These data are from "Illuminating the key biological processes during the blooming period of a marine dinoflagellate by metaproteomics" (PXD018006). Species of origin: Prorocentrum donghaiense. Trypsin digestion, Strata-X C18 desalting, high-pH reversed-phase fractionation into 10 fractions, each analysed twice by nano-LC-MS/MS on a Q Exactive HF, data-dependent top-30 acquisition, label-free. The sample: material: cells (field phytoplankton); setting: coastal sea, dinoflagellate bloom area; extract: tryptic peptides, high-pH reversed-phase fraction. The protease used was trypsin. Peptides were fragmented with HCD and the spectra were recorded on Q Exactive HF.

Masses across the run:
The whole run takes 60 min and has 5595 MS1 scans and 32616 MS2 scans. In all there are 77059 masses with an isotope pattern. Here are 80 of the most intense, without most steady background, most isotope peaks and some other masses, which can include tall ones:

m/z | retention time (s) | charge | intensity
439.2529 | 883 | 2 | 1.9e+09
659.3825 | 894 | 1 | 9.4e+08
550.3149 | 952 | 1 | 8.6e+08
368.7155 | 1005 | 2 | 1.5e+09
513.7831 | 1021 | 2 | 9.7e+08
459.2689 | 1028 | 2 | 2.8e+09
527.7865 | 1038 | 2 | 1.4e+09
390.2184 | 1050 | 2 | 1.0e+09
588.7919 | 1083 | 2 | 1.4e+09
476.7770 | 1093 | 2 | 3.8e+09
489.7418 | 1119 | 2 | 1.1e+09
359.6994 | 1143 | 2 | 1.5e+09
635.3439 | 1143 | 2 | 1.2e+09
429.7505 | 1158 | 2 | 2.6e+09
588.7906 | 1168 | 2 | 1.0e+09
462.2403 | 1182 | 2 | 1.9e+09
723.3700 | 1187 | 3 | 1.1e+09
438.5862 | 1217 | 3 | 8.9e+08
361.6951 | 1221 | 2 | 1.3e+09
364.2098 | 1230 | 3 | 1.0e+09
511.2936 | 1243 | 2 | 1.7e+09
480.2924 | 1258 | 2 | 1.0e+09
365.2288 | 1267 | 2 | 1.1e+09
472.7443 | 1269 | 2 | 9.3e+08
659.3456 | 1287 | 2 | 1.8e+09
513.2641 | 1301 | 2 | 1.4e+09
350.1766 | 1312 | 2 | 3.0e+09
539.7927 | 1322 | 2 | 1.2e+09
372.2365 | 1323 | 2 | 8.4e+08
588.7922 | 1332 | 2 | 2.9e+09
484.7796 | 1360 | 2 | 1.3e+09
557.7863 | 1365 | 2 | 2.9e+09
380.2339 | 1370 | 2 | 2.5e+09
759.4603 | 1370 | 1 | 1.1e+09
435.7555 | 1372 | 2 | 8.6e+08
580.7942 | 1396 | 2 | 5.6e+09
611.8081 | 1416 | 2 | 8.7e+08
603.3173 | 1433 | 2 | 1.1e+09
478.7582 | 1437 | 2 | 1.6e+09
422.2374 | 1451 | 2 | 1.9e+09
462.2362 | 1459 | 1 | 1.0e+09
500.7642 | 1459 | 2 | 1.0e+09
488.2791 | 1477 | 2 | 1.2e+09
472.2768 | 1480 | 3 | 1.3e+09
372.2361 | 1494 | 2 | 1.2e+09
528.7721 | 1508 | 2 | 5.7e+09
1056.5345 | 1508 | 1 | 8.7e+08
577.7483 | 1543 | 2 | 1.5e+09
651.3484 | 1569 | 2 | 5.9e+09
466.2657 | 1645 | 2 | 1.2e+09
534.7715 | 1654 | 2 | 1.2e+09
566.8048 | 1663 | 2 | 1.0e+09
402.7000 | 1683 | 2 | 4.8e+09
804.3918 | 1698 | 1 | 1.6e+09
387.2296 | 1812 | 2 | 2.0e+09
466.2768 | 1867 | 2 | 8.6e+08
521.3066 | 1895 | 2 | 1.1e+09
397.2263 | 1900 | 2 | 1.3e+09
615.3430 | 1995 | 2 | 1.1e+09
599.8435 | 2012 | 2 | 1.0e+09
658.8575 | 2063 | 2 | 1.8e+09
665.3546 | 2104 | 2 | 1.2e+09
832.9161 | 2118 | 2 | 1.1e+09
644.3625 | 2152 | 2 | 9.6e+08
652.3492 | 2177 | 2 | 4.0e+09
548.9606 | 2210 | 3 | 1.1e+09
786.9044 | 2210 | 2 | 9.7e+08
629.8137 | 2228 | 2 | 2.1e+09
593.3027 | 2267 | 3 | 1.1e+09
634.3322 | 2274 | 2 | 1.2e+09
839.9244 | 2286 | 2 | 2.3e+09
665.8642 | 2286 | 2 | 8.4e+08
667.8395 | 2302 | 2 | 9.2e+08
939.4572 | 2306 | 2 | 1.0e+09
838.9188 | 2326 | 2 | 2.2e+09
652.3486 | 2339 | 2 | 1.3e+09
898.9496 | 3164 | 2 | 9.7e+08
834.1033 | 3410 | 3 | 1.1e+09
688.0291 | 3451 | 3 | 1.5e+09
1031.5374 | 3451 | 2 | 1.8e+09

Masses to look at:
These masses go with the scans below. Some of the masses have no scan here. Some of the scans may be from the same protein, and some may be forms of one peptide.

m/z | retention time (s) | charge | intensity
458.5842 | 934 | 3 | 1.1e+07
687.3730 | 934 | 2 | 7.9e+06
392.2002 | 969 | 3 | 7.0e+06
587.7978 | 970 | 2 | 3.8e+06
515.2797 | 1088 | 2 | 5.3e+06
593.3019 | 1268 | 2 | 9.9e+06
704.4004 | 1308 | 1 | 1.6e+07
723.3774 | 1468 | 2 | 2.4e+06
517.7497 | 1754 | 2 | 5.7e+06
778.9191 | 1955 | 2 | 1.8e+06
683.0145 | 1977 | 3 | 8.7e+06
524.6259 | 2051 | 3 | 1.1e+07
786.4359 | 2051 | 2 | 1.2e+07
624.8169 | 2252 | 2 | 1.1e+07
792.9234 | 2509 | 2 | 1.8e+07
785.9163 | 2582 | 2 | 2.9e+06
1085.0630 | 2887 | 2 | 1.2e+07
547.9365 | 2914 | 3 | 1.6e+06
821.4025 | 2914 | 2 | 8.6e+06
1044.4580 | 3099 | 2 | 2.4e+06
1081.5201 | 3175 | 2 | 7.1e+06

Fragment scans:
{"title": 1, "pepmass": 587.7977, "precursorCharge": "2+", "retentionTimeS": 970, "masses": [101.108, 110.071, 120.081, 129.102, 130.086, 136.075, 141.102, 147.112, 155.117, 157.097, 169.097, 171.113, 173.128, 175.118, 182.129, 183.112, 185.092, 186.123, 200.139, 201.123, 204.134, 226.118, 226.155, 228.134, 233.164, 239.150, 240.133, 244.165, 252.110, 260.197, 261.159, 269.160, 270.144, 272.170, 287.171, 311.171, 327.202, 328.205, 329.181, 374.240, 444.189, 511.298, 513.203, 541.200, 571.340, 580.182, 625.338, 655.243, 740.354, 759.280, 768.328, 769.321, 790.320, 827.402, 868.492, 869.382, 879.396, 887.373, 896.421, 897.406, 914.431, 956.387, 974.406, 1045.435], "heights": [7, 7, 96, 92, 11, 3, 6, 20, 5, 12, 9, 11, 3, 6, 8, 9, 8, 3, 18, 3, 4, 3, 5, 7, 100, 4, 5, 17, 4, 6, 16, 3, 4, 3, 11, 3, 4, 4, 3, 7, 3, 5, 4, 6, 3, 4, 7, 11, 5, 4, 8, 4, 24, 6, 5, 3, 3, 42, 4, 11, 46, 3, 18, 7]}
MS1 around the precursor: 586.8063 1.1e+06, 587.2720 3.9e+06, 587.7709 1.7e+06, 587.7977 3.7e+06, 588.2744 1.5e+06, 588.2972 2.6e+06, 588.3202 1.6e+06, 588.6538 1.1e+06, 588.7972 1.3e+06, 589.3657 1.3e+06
Assignments: 147.11 (y1); 260.20 (y2); 374.24 (y3); 511.30 (y4); 625.34 (y5); 827.40 (y7); 914.43 (y8); 261.16 (b2); 129.10 (y1-H2O); 130.09 (y1-NH3); 896.42 (y8-H2O); 897.41 (y8-NH3); 233.16 (a2); 173.13 (int(IS-CO)); 183.11 (int(IS-H2O)); 200.14 (int(NL-CO)); 201.12 (int(IS)); 228.13 (int(NL)); 252.11 (int(NH)); 101.11 (imm(K)); 110.07 (imm(H)); 120.08 (imm(F))
Interpretation: FISSDNHNLK (0.99)

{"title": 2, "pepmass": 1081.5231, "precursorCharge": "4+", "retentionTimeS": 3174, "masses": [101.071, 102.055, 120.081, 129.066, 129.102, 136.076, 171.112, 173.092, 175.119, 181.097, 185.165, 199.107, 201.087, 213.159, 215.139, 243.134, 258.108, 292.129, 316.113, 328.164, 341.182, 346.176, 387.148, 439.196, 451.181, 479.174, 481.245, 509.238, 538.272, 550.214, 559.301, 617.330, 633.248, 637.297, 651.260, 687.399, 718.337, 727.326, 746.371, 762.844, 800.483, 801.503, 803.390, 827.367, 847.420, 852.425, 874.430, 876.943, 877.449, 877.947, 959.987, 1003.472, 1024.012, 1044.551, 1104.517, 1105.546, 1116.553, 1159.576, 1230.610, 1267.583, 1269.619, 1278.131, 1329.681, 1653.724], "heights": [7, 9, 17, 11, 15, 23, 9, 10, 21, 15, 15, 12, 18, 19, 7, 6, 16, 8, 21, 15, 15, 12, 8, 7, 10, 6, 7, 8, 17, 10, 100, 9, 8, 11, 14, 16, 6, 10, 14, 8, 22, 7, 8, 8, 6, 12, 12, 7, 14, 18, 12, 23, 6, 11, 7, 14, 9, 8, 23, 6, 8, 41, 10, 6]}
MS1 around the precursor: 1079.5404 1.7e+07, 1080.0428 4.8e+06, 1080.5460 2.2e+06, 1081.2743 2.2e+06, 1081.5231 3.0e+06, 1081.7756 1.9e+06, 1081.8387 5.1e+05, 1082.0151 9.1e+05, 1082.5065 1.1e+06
Assignments: 175.12 (y1); 559.30 (y5); 687.40 (y6); 800.48 (y7); 1044.55 (y9); 1159.58 (y10); 1230.61 (y11); 1329.68 (y12); 959.99 (y17^2); 1024.01 (y18^2); 1105.55 (y19^2); 1278.13 (y22^2); 852.43 (y22^3); 201.09 (b2); 316.11 (b3); 479.17 (b4); 550.21 (b5); 651.26 (b6); 1267.58 (b11); 727.33 (b13^2); 762.84 (b14^2); 1653.72 (b15); 827.37 (b15^2); 877.45 (y16-H2O^2); 877.95 (y16-NH3^2); 1269.62 (y22-NH3^2); 633.25 (b6-H2O); 173.09 (a2); 451.18 (a4); 129.07 (int(GA)); 171.11 (int(VA)); 181.10 (int(TP-H2O)); 185.17 (int(LV-CO)); 199.11 (int(TP)); 213.16 (int(LV)); 215.14 (int(LE-CO)); 243.13 (int(LE)); 258.11 (int(EGA)); 292.13 (int(YQ)); 328.16 (int(PTF-H2O)); 341.18 (int(PDK)); 346.18 (int(PTF)); 387.15 (int(EGAE)); 439.20 (int(FYQ)); 509.24 (int(PTFY)); 617.33 (int(PDKYL)); 637.30 (int(PTFYQ)); 746.37 (int(PDKYLE)); 101.07 (imm(Q)); 102.06 (imm(E)); 120.08 (imm(F)); 136.08 (imm(Y))
Interpretation: AEDYATPDKYLEGAEIPTFYQFQSNLVADEDLKPGMVR via the M+2 peak (0.99)

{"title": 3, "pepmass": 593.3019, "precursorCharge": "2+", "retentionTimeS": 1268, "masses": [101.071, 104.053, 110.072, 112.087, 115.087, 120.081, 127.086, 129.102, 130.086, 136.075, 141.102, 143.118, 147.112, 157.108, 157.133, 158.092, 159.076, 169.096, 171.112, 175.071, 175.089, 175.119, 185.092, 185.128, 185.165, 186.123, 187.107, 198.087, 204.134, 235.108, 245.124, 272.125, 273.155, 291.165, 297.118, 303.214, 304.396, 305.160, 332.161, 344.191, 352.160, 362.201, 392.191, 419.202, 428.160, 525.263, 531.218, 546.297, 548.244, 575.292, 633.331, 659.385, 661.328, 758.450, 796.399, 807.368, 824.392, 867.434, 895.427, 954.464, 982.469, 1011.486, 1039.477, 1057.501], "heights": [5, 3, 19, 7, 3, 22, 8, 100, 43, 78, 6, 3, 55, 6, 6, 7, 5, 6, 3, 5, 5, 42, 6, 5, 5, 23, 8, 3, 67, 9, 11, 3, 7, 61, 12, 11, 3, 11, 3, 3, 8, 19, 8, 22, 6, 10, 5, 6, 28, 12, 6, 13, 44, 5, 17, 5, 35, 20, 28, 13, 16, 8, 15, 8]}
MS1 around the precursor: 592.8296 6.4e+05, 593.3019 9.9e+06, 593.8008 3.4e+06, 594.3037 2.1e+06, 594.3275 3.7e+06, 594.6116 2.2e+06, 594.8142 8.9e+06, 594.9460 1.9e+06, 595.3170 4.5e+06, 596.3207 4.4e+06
Assignments: 147.11 (y1); 204.13 (y2); 291.17 (y3); 362.20 (y4); 525.26 (y5); 419.20 (b3); 548.24 (b4); 661.33 (b5); 824.39 (b6); 895.43 (b7); 982.47 (b8); 1039.48 (b9); 129.10 (y1-H2O); 130.09 (y1-NH3); 186.12 (y2-H2O); 187.11 (y2-NH3); 273.16 (y3-H2O); 344.19 (y4-H2O); 531.22 (b4-NH3); 807.37 (b6-NH3); 633.33 (a5); 796.40 (a6); 867.43 (a7); 954.46 (a8); 1011.49 (a9); 159.08 (int(AS)); 235.11 (int(YA)); 112.09 (imm(R-NH3)); 120.08 (imm(F)); 136.08 (imm(Y))
Interpretation: RFDEIYASGK (0.90)

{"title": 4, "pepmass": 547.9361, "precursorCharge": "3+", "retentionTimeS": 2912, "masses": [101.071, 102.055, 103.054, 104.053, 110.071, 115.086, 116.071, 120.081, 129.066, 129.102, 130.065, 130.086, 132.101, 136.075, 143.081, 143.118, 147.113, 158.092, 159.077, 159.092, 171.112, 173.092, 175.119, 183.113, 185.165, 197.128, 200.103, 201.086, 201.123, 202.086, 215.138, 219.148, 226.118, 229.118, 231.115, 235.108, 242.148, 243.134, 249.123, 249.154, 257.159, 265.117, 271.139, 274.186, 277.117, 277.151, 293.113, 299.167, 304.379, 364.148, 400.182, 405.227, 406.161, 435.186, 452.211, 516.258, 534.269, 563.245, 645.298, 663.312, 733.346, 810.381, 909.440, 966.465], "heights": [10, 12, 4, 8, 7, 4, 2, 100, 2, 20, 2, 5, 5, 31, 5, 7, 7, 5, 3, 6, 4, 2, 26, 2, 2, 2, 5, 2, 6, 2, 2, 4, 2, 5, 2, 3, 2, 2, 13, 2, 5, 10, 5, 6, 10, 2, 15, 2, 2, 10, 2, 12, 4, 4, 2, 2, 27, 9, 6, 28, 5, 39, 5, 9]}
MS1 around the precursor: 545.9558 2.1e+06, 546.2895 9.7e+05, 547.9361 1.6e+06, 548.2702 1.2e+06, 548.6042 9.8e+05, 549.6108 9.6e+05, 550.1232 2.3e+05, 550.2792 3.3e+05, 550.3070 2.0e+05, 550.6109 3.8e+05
Assignments: 175.12 (y1); 274.19 (y2); 405.23 (y3); 534.27 (y4); 663.31 (y5); 810.38 (y6); 909.44 (y7); 966.47 (y8); 293.11 (b2); 364.15 (b3); 435.19 (b4); 563.25 (b5); 733.35 (b7); 158.09 (y1-NH3); 257.16 (y2-NH3); 516.26 (y4-H2O); 645.30 (y5-H2O); 265.12 (a2); 115.09 (int(AA-CO)); 143.08 (int(AA)); 143.12 (int(LG-CO)); 171.11 (int(LG)); 173.09 (int(EA-CO)); 200.10 (int(AQ)); 201.09 (int(EA)); 231.12 (int(MV)); 242.15 (int(QL)); 249.12 (int(FE-CO)); 271.14 (int(AAQ)); 277.12 (int(FE)); 400.18 (int(EAAQ)); 406.16 (int(FEE)); 101.07 (imm(Q)); 102.06 (imm(E)); 104.05 (imm(M)); 120.08 (imm(F)); 136.08 (imm(Y))
Interpretation: YEAAQLGVFEEMVR (0.99)

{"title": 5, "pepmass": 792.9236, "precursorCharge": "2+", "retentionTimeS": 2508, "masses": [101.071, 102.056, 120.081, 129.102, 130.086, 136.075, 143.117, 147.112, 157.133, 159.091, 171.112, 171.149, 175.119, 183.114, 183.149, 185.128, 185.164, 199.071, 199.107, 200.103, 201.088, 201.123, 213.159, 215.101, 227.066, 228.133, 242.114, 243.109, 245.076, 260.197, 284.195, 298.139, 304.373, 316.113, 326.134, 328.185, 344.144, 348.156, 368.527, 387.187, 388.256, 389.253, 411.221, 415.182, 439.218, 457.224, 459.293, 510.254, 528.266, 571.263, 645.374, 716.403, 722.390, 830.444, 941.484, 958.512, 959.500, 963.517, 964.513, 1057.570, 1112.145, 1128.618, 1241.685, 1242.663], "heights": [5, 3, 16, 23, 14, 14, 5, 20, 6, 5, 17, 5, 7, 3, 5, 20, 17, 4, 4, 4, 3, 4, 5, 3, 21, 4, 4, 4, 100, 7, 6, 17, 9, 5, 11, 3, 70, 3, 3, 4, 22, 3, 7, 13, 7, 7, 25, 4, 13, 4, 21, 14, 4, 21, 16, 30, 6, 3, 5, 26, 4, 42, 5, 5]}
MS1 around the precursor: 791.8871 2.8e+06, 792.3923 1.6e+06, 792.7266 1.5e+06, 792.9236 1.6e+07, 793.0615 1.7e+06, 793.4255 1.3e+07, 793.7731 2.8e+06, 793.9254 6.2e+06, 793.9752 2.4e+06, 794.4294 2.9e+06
Assignments: 147.11 (y1); 260.20 (y2); 388.26 (y4); 459.29 (y5); 645.37 (y6); 716.40 (y7); 830.44 (y8); 958.51 (y9); 1057.57 (y10); 1128.62 (y11); 1241.69 (y12); 245.08 (b2); 344.14 (b3); 457.22 (b4); 528.27 (b5); 129.10 (y1-H2O); 130.09 (y1-NH3); 941.48 (y9-NH3); 227.07 (b2-H2O); 326.13 (b3-H2O); 439.22 (b4-H2O); 510.25 (b5-H2O); 102.06 (a1); 143.12 (int(AV-CO)); 157.13 (int(IA-CO)); 171.11 (int(AV)); 185.13 (int(IA)); 185.16 (int(VI-CO)); 200.10 (int(AGA)); 213.16 (int(VI)); 215.10 (int(DV)); 228.13 (int(VQ)); 243.11 (int(QN)); 284.20 (int(VIA)); 328.19 (int(DVI)); 101.07 (imm(Q)); 159.09 (imm(W))
Interpretation: EDVIAVQNAWAGAIK (0.99)

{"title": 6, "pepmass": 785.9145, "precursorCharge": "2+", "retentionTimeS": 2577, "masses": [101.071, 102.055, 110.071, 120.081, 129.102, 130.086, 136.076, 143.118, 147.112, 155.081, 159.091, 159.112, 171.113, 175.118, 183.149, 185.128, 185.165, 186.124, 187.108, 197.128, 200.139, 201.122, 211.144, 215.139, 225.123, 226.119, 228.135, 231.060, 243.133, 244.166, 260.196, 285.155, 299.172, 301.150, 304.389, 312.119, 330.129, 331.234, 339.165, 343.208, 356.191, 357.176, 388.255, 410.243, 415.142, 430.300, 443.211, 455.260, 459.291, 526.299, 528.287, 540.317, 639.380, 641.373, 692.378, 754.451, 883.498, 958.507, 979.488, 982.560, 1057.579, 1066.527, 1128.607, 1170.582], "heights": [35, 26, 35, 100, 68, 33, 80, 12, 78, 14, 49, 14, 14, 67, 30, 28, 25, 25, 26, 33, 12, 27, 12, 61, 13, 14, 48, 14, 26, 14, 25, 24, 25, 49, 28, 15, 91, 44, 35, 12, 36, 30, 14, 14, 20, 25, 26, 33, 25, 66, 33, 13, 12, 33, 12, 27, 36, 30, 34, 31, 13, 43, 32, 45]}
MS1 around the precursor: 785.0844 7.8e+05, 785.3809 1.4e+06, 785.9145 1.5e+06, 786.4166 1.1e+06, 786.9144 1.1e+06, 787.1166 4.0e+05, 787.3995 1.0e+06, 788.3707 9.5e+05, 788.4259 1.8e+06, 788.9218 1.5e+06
Assignments: 147.11 (y1); 260.20 (y2); 331.23 (y3); 388.26 (y4); 459.29 (y5); 958.51 (y9); 1057.58 (y10); 1128.61 (y11); 330.13 (b3); 443.21 (b4); 129.10 (y1-H2O); 130.09 (y1-NH3); 312.12 (b3-H2O); 102.06 (a1); 299.17 (int(AVQ)); 101.07 (imm(Q)); 159.09 (imm(W))
Interpretation: ED[+14.0157]AIAVQNAWAGAIK (0.55) / E[+14.0157]DAIAVQNAWAGAIK (0.30)

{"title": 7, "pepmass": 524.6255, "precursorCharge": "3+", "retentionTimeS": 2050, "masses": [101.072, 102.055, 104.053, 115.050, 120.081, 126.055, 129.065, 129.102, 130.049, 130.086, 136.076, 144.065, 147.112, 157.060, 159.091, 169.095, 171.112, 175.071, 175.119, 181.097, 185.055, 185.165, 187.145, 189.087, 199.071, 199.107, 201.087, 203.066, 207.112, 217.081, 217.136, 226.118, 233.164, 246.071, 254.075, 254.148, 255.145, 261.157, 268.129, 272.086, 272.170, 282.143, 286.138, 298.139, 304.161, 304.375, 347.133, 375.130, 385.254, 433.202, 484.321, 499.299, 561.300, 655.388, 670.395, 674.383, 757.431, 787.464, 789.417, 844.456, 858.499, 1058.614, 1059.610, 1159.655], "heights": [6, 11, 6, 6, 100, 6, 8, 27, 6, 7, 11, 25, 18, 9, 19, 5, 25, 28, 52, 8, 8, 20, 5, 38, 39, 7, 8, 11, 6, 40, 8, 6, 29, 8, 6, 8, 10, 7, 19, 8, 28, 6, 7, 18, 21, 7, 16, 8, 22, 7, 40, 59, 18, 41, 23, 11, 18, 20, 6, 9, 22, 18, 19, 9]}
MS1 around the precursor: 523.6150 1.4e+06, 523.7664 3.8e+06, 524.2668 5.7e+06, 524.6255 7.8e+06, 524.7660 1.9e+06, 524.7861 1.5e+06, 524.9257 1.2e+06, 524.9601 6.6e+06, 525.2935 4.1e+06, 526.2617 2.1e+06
Assignments: 175.12 (y1); 304.16 (y2); 433.20 (y3); 561.30 (y4); 674.38 (y5); 787.46 (y6); 858.50 (y7); 1058.61 (y9); 1159.66 (y10); 203.07 (b2); 185.06 (b2-H2O); 298.14 (b3-H2O); 175.07 (a2); 268.13 (int(PTS-H2O)); 286.14 (int(PTS)); 102.06 (imm(E)); 1059.61 (y9 M+1)
Interpretation: DSIPTSLALLKEER (0.99)

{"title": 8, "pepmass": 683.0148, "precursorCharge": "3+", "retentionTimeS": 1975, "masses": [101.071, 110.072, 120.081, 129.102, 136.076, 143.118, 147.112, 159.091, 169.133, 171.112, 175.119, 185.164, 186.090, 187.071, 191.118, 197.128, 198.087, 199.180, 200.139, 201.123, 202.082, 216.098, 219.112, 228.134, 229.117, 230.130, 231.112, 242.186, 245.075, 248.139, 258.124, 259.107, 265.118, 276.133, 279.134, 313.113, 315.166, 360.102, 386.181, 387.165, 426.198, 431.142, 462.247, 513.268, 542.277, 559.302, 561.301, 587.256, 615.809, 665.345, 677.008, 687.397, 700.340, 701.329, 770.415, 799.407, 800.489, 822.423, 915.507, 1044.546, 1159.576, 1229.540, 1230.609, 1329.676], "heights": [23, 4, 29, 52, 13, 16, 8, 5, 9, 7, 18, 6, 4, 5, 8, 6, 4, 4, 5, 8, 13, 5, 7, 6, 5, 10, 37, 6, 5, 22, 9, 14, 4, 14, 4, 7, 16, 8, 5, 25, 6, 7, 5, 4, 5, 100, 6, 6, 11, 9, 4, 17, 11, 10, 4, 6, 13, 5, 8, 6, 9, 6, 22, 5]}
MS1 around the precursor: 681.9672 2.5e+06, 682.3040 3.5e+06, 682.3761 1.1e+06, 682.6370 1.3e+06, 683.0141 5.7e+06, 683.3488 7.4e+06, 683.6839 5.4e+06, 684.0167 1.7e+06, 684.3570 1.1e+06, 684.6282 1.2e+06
Assignments: 175.12 (y1); 462.25 (y4); 559.30 (y5); 687.40 (y6); 915.51 (y8); 1044.55 (y9); 1159.58 (y10); 1230.61 (y11); 615.81 (y11^2); 1329.68 (y12); 665.35 (y12^2); 822.42 (y15^2); 276.13 (b2); 542.28 (y5-NH3); 258.12 (b2-H2O); 259.11 (b2-NH3); 386.18 (b3-H2O); 387.17 (b3-NH3); 587.26 (b5-H2O); 700.34 (b6-H2O); 701.33 (b6-NH3); 799.41 (b7-H2O); 1229.54 (b11-H2O); 101.07 (a1); 248.14 (a2); 677.01 (parent-H2O^3); 143.12 (int(VA-CO)); 171.11 (int(VA)); 187.07 (int(AD)); 198.09 (int(QS-H2O)); 200.14 (int(NL-CO)); 201.12 (int(DL-CO)); 202.08 (int(SN)); 216.10 (int(QS)); 228.13 (int(NL)); 229.12 (int(DL)); 242.19 (int(LK)); 245.08 (int(DE)); 315.17 (int(SNL)); 360.10 (int(DED)); 431.14 (int(ADED)); 120.08 (imm(F))
Interpretation: QFQSNLVADEDLKPGMVR (0.99)

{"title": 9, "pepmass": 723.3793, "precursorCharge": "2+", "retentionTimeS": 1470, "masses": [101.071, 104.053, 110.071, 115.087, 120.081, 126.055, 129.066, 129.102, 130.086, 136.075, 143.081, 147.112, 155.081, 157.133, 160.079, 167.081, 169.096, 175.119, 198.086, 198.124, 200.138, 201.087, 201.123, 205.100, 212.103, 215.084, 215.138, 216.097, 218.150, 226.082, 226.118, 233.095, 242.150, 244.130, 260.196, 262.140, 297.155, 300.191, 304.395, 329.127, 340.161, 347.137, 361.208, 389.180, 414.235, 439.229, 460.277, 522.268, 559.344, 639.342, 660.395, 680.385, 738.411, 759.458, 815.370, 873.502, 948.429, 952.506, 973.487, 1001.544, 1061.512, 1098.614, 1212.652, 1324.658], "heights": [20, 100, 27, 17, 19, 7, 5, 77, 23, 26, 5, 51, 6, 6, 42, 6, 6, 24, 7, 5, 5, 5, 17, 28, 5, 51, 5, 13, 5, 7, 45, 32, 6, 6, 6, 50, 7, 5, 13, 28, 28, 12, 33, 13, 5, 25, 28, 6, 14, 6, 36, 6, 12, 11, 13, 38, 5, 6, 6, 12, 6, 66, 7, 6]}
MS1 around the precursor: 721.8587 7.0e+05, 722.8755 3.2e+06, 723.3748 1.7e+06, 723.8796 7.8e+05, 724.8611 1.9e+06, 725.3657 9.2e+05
Assignments: 147.11 (y1); 262.14 (y2); 361.21 (y3); 460.28 (y4); 559.34 (y5); 660.40 (y6); 759.46 (y7); 873.50 (y8); 1098.61 (y10); 1212.65 (y11); 233.10 (b2); 347.14 (b3); 129.10 (y1-H2O); 130.09 (y1-NH3); 244.13 (y2-H2O); 215.08 (b2-H2O); 329.13 (b3-H2O); 205.10 (a2); 198.09 (int(TN-H2O)); 198.12 (int(PQ-CO)); 201.12 (int(VT)); 212.10 (int(NP)); 216.10 (int(TN)); 226.12 (int(PQ)); 300.19 (int(VTV)); 340.16 (int(NPQ)); 414.24 (int(NVTV)); 439.23 (int(PQNV)); 639.34 (int(PQNVTV)); 101.07 (imm(Q)); 104.05 (imm(M))
Interpretation: MTNPQNVTVVVDK via the M+1 peak (0.99)

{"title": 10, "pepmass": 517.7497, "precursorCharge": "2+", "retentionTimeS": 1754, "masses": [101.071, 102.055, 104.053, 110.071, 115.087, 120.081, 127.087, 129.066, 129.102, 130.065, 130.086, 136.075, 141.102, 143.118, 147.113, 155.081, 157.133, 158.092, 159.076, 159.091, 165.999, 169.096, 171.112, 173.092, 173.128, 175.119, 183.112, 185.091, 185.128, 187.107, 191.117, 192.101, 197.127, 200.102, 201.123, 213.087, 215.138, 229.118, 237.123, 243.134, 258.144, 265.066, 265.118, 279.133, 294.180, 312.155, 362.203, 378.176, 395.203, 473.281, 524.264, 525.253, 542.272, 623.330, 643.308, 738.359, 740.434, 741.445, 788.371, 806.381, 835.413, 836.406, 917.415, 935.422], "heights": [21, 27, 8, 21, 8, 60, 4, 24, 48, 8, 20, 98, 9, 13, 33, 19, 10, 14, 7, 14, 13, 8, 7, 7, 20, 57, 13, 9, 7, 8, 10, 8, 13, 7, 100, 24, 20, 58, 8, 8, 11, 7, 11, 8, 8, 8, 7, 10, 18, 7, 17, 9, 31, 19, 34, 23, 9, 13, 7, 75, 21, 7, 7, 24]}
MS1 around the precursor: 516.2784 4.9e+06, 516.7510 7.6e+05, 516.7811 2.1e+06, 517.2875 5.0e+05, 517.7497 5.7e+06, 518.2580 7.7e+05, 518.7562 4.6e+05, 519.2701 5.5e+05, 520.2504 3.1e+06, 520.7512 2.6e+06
Assignments: 175.12 (y1); 395.20 (y3); 542.27 (y4); 806.38 (y6); 935.42 (y7); 229.12 (b2); 158.09 (y1-NH3); 378.18 (y3-NH3); 524.26 (y4-H2O); 788.37 (y6-H2O); 917.42 (y7-H2O); 201.12 (a2); 237.12 (int(YT-CO)); 265.12 (int(YT)); 102.06 (imm(E)); 120.08 (imm(F)); 136.08 (imm(Y))
Interpretation: VEYTFGYR (0.99)

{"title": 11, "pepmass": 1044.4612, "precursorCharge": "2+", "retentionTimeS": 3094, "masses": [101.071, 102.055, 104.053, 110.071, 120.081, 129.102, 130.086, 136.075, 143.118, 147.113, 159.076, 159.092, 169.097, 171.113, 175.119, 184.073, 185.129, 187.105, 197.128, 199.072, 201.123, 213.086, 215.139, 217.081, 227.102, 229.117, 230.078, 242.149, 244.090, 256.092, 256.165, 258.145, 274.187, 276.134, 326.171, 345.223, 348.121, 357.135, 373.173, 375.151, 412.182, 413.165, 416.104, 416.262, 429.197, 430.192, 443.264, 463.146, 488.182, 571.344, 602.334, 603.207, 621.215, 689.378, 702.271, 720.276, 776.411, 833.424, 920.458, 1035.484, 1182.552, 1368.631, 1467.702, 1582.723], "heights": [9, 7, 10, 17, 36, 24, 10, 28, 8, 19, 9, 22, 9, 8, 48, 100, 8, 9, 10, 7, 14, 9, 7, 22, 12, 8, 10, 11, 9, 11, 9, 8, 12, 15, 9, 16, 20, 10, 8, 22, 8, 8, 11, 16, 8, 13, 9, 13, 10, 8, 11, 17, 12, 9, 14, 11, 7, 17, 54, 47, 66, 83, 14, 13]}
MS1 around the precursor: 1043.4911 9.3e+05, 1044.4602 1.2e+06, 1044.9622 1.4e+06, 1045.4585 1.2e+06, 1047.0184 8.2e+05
Assignments: 175.12 (y1); 274.19 (y2); 345.22 (y3); 416.26 (y4); 602.33 (y5); 689.38 (y6); 776.41 (y7); 833.42 (y8); 920.46 (y9); 1035.48 (y10); 1182.55 (y11); 1368.63 (y12); 1467.70 (y13); 1582.72 (y14); 159.08 (b2); 375.15 (b4); 621.22 (b6); 256.09 (b3-H2O); 488.18 (b5-H2O); 603.21 (b6-H2O); 702.27 (b7-H2O); 143.12 (int(AV-CO)); 171.11 (int(AV)); 199.07 (int(TD-H2O)); 217.08 (int(TD)); 242.15 (int(AAV)); 348.12 (int(DTM)); 463.15 (int(DTMD)); 104.05 (imm(M)); 120.08 (imm(F)); 159.09 (imm(W))
Interpretation: GTDTMDVWFDSGSSWAAVR (0.99)

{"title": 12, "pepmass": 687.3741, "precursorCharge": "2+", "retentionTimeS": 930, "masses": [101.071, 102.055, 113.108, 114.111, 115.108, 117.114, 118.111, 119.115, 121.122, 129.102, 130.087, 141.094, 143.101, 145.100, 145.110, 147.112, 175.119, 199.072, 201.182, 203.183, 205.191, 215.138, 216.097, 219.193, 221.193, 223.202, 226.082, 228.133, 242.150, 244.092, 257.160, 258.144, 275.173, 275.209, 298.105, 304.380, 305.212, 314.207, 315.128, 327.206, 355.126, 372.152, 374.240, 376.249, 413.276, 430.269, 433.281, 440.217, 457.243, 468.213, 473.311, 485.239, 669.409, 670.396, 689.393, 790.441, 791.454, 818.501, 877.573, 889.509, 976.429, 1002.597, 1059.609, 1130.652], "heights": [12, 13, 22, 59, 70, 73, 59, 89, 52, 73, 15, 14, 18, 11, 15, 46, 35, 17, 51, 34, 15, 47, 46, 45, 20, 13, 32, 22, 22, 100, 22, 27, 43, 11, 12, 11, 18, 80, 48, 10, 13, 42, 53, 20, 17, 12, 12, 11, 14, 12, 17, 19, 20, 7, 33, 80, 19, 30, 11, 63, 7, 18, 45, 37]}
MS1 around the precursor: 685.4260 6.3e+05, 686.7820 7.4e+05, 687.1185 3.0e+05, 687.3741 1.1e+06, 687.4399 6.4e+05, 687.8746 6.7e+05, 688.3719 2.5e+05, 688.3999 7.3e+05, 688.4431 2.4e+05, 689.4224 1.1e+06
Assignments: 147.11 (y1); 275.21 (y2); 376.25 (y3); 433.28 (y4); 689.39 (y7); 790.44 (y8); 889.51 (y9); 1002.60 (y10); 1059.61 (y11); 1130.65 (y12); 244.09 (b2); 315.13 (b3); 372.15 (b4); 485.24 (b5); 129.10 (y1-H2O); 130.09 (y1-NH3); 226.08 (b2-H2O); 298.11 (b3-NH3); 355.13 (b4-NH3); 468.21 (b5-NH3); 216.10 (a2); 457.24 (a5); 242.15 (int(AGL)); 258.14 (int(VTG)); 314.21 (int(LVT)); 101.07 (imm(Q)); 102.06 (imm(E))
Interpretation: NEAGLVTGAQGTKK (0.99)

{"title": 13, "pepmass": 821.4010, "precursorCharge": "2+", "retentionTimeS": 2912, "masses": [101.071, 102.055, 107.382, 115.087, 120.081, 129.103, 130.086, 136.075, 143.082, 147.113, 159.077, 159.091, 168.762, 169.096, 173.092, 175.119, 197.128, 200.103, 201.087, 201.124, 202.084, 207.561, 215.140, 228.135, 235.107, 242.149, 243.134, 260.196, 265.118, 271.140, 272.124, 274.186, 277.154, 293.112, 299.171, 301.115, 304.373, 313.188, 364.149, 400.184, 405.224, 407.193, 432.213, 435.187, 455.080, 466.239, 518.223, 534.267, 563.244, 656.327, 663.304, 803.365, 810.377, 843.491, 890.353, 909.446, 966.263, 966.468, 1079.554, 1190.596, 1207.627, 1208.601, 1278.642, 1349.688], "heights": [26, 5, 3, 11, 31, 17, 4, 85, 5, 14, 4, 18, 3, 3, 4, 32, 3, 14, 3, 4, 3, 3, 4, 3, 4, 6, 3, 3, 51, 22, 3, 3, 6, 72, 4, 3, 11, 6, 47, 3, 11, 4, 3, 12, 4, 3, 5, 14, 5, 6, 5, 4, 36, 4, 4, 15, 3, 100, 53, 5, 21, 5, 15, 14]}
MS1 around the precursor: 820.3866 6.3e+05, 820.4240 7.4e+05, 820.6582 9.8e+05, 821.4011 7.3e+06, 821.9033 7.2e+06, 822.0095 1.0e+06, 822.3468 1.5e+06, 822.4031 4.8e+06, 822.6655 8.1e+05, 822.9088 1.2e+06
Same neutral mass as scan 4, in a different charge state and at about the same time. Shared peaks include scan 4's y1, y2, y3, y4, y5, y6, y7 and y8.
Assignments: 175.12 (y1); 274.19 (y2); 405.22 (y3); 534.27 (y4); 663.30 (y5); 810.38 (y6); 909.45 (y7); 966.47 (y8); 1079.55 (y9); 1278.64 (y11); 1349.69 (y12); 293.11 (b2); 364.15 (b3); 435.19 (b4); 563.24 (b5); 1190.60 (y10-NH3); 265.12 (a2); 407.19 (a4); 115.09 (int(AA-CO)); 143.08 (int(AA)); 173.09 (int(EA-CO)); 200.10 (int(AQ)); 201.09 (int(EA)); 242.15 (int(QL)); 271.14 (int(AAQ)); 272.12 (int(EAA)); 299.17 (int(QLG)); 313.19 (int(AQL)); 400.18 (int(EAAQ)); 101.07 (imm(Q)); 102.06 (imm(E)); 120.08 (imm(F)); 136.08 (imm(Y))
Interpretation: YEAAQLGVFEEMVR (0.99)

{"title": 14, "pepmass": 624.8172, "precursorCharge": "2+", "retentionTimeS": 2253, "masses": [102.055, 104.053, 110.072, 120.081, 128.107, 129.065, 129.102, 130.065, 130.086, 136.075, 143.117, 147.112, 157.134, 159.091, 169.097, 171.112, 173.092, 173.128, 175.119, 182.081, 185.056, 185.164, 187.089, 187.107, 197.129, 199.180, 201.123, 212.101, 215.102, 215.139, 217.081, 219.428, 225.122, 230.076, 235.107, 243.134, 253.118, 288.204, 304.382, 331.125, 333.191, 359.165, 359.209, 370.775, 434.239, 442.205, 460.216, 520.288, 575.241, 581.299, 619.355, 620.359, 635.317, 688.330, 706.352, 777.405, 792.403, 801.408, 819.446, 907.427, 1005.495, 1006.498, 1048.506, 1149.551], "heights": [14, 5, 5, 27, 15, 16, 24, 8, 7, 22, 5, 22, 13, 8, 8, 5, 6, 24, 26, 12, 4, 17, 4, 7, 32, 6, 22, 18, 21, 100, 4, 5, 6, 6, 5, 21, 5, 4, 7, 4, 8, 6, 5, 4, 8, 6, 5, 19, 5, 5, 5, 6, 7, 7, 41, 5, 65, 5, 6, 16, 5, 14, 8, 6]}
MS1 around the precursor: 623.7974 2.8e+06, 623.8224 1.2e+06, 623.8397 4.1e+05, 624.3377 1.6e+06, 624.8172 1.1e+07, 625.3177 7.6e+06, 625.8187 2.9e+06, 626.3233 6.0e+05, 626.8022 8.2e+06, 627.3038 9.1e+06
Assignments: 147.11 (y1); 333.19 (y2); 434.24 (y3); 792.40 (y6); 907.43 (y7); 1006.50 (y8); 243.13 (b2); 129.10 (y1-H2O); 130.09 (y1-NH3); 225.12 (b2-H2O); 102.06 (a1); 215.14 (a2); 460.22 (int(PNFT)); 120.08 (imm(F)); 159.09 (imm(W))
Interpretation: EIVDPNFTWK (0.98)

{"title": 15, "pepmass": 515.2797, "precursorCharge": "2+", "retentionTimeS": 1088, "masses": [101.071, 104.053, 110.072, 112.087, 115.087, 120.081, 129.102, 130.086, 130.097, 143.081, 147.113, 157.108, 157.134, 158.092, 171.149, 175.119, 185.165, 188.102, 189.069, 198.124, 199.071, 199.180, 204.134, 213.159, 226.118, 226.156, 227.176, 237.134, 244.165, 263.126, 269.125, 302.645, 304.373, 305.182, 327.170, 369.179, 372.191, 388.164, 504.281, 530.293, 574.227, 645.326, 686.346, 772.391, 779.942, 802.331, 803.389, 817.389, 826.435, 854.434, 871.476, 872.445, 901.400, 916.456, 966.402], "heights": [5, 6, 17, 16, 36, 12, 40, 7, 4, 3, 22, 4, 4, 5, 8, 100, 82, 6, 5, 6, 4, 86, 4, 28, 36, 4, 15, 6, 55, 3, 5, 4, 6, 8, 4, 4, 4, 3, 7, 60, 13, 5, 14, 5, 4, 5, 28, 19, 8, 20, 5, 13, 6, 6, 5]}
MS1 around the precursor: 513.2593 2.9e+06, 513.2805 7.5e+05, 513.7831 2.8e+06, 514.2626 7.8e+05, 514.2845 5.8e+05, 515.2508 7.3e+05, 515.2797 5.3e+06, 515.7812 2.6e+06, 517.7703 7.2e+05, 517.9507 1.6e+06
Assignments: 147.11 (y1); 204.13 (y2); 305.18 (y3); 530.29 (y5); 645.33 (y6); 803.39 (y8); 227.18 (b2); 826.44 (b8); 129.10 (y1-H2O); 130.09 (y1-NH3); 199.18 (a2); 101.07 (imm(Q))
Interpretation: LLGTDPQTGK (0.90)

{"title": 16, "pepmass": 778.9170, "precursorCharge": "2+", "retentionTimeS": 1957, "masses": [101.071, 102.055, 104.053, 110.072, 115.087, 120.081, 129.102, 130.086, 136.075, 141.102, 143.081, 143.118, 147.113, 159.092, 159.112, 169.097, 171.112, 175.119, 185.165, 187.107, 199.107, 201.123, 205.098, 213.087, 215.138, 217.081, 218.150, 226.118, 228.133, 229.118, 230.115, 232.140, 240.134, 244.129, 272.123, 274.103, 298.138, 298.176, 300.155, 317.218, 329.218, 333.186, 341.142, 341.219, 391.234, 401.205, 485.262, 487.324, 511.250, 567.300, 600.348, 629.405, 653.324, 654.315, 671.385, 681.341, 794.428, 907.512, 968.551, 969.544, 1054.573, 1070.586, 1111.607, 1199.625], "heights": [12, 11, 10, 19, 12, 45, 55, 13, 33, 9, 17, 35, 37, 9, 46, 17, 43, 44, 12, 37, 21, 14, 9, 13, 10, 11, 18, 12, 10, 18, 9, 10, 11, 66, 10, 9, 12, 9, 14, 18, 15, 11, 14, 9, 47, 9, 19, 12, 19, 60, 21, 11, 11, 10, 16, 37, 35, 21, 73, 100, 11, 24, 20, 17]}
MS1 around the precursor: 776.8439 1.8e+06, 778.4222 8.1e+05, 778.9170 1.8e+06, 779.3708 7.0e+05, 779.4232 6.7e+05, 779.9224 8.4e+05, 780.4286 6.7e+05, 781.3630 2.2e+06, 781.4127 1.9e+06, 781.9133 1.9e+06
Assignments: 147.11 (y1); 218.15 (y2); 317.22 (y3); 487.32 (y5); 969.54 (y10); 1070.59 (y11); 1199.63 (y12); 187.11 (b2); 244.13 (b3); 129.10 (y1-H2O); 130.09 (y1-NH3); 201.12 (y2-NH3); 169.10 (b2-H2O); 226.12 (b3-H2O); 159.11 (a2); 300.16 (int(GLE)); 341.14 (int(PQD)); 341.22 (int(AGIV)); 401.21 (int(GLET)); 101.07 (imm(Q)); 102.06 (imm(E))
Interpretation: SVGLETPQDAAGIVAK via the M+1 peak (0.99)

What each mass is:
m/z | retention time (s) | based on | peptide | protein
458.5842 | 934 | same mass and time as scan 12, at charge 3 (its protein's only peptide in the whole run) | NEAGLVTGAQGTKK | Uncharacterized protein (A0ABN9Q4T1) (rests on one peptide)
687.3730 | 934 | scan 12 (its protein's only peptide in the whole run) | NEAGLVTGAQGTKK | Uncharacterized protein (A0ABN9Q4T1) (rests on one peptide)
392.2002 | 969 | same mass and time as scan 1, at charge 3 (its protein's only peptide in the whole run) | FISSDNHNLK | Clathrin/coatomer adaptor adaptin-like N-terminal domain-containing protein (A0ABN9SR62) (rests on one peptide)
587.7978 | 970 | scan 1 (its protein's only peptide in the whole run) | FISSDNHNLK | Clathrin/coatomer adaptor adaptin-like N-terminal domain-containing protein (A0ABN9SR62) (rests on one peptide)
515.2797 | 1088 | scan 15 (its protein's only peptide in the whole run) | LLGTDPQTGK | Cyclin-dependent kinases regulatory subunit (A0ABN9XBZ4) (rests on one peptide)
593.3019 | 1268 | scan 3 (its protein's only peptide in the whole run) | RFDEIYASGK | Folate receptor-like domain-containing protein (A0ABN9Y544) (rests on one peptide)
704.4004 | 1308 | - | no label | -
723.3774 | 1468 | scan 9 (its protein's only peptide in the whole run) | MTNPQNVTVVVDK via the M+1 peak | Clathrin/coatomer adaptor adaptin-like N-terminal domain-containing protein (A0ABN9SR62) (rests on one peptide)
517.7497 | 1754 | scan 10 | VEYTFGYR | a variant or close relative of Uncharacterized protein (A0ABN9TYK7)
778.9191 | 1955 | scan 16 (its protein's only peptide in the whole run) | SVGLETPQDAAGIVAK via the M+1 peak | PCI domain-containing protein (A0ABN9TJ16) (rests on one peptide)
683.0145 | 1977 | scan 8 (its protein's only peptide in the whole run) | QFQSNLVADEDLKPGMVR | Cytochrome c oxidase polypeptide II (A0ABN9TBX9) (rests on one peptide)
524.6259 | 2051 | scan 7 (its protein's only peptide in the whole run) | DSIPTSLALLKEER | Uncharacterized protein (A0ABN9WF15) (rests on one peptide)
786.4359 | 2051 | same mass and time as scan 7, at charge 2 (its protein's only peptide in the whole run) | DSIPTSLALLKEER | Uncharacterized protein (A0ABN9WF15) (rests on one peptide)
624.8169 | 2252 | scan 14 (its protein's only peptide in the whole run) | EIVDPNFTWK | Uncharacterized protein (A0ABN9VVR0) (rests on one peptide)
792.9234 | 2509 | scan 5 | EDVIAVQNAWAGAIK | Uncharacterized protein (A0ABN9TYK7)
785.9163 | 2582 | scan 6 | ED[+14.0157]AIAVQNAWAGAIK (site uncertain) | a variant or close relative of Uncharacterized protein (A0ABN9TYK7)
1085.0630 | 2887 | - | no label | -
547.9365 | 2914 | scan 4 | YEAAQLGVFEEMVR | isoleucine--tRNA ligase (A0ABN9W8I5)
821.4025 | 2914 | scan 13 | YEAAQLGVFEEMVR | isoleucine--tRNA ligase (A0ABN9W8I5)
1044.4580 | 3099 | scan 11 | GTDTMDVWFDSGSSWAAVR | isoleucine--tRNA ligase (A0ABN9W8I5)
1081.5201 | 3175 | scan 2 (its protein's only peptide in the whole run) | AEDYATPDKYLEGAEIPTFYQFQSNLVADEDLKPGMVR via the M+2 peak | Cytochrome c oxidase polypeptide II (A0ABN9TBX9) (rests on one peptide)

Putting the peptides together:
- Scans 1 and 9: 2 peptides of Clathrin/coatomer adaptor adaptin-like N-terminal domain-containing protein (PCOR1329_LOCUS31873, A0ABN9SR62, Prorocentrum cordatum). These scans cover residues 275-284 and 331-343 of its 371 residues.
- Scans 2 and 8: 2 peptides of Cytochrome c oxidase polypeptide II (PCOR1329_LOCUS37630, A0ABN9TBX9, Prorocentrum cordatum). These scans cover residues 44-81 of its 176 residues.
- Scans 4, 11 and 13: 2 peptides of isoleucine--tRNA ligase (PCOR1329_LOCUS63951, A0ABN9W8I5, Prorocentrum cordatum). These scans cover residues 97-110 and 469-487 of its 859 residues.
- Scans 5, 6 and 10: 3 peptides of Uncharacterized protein (PCOR1329_LOCUS43572, A0ABN9TYK7, Prorocentrum cordatum) or of its close relatives.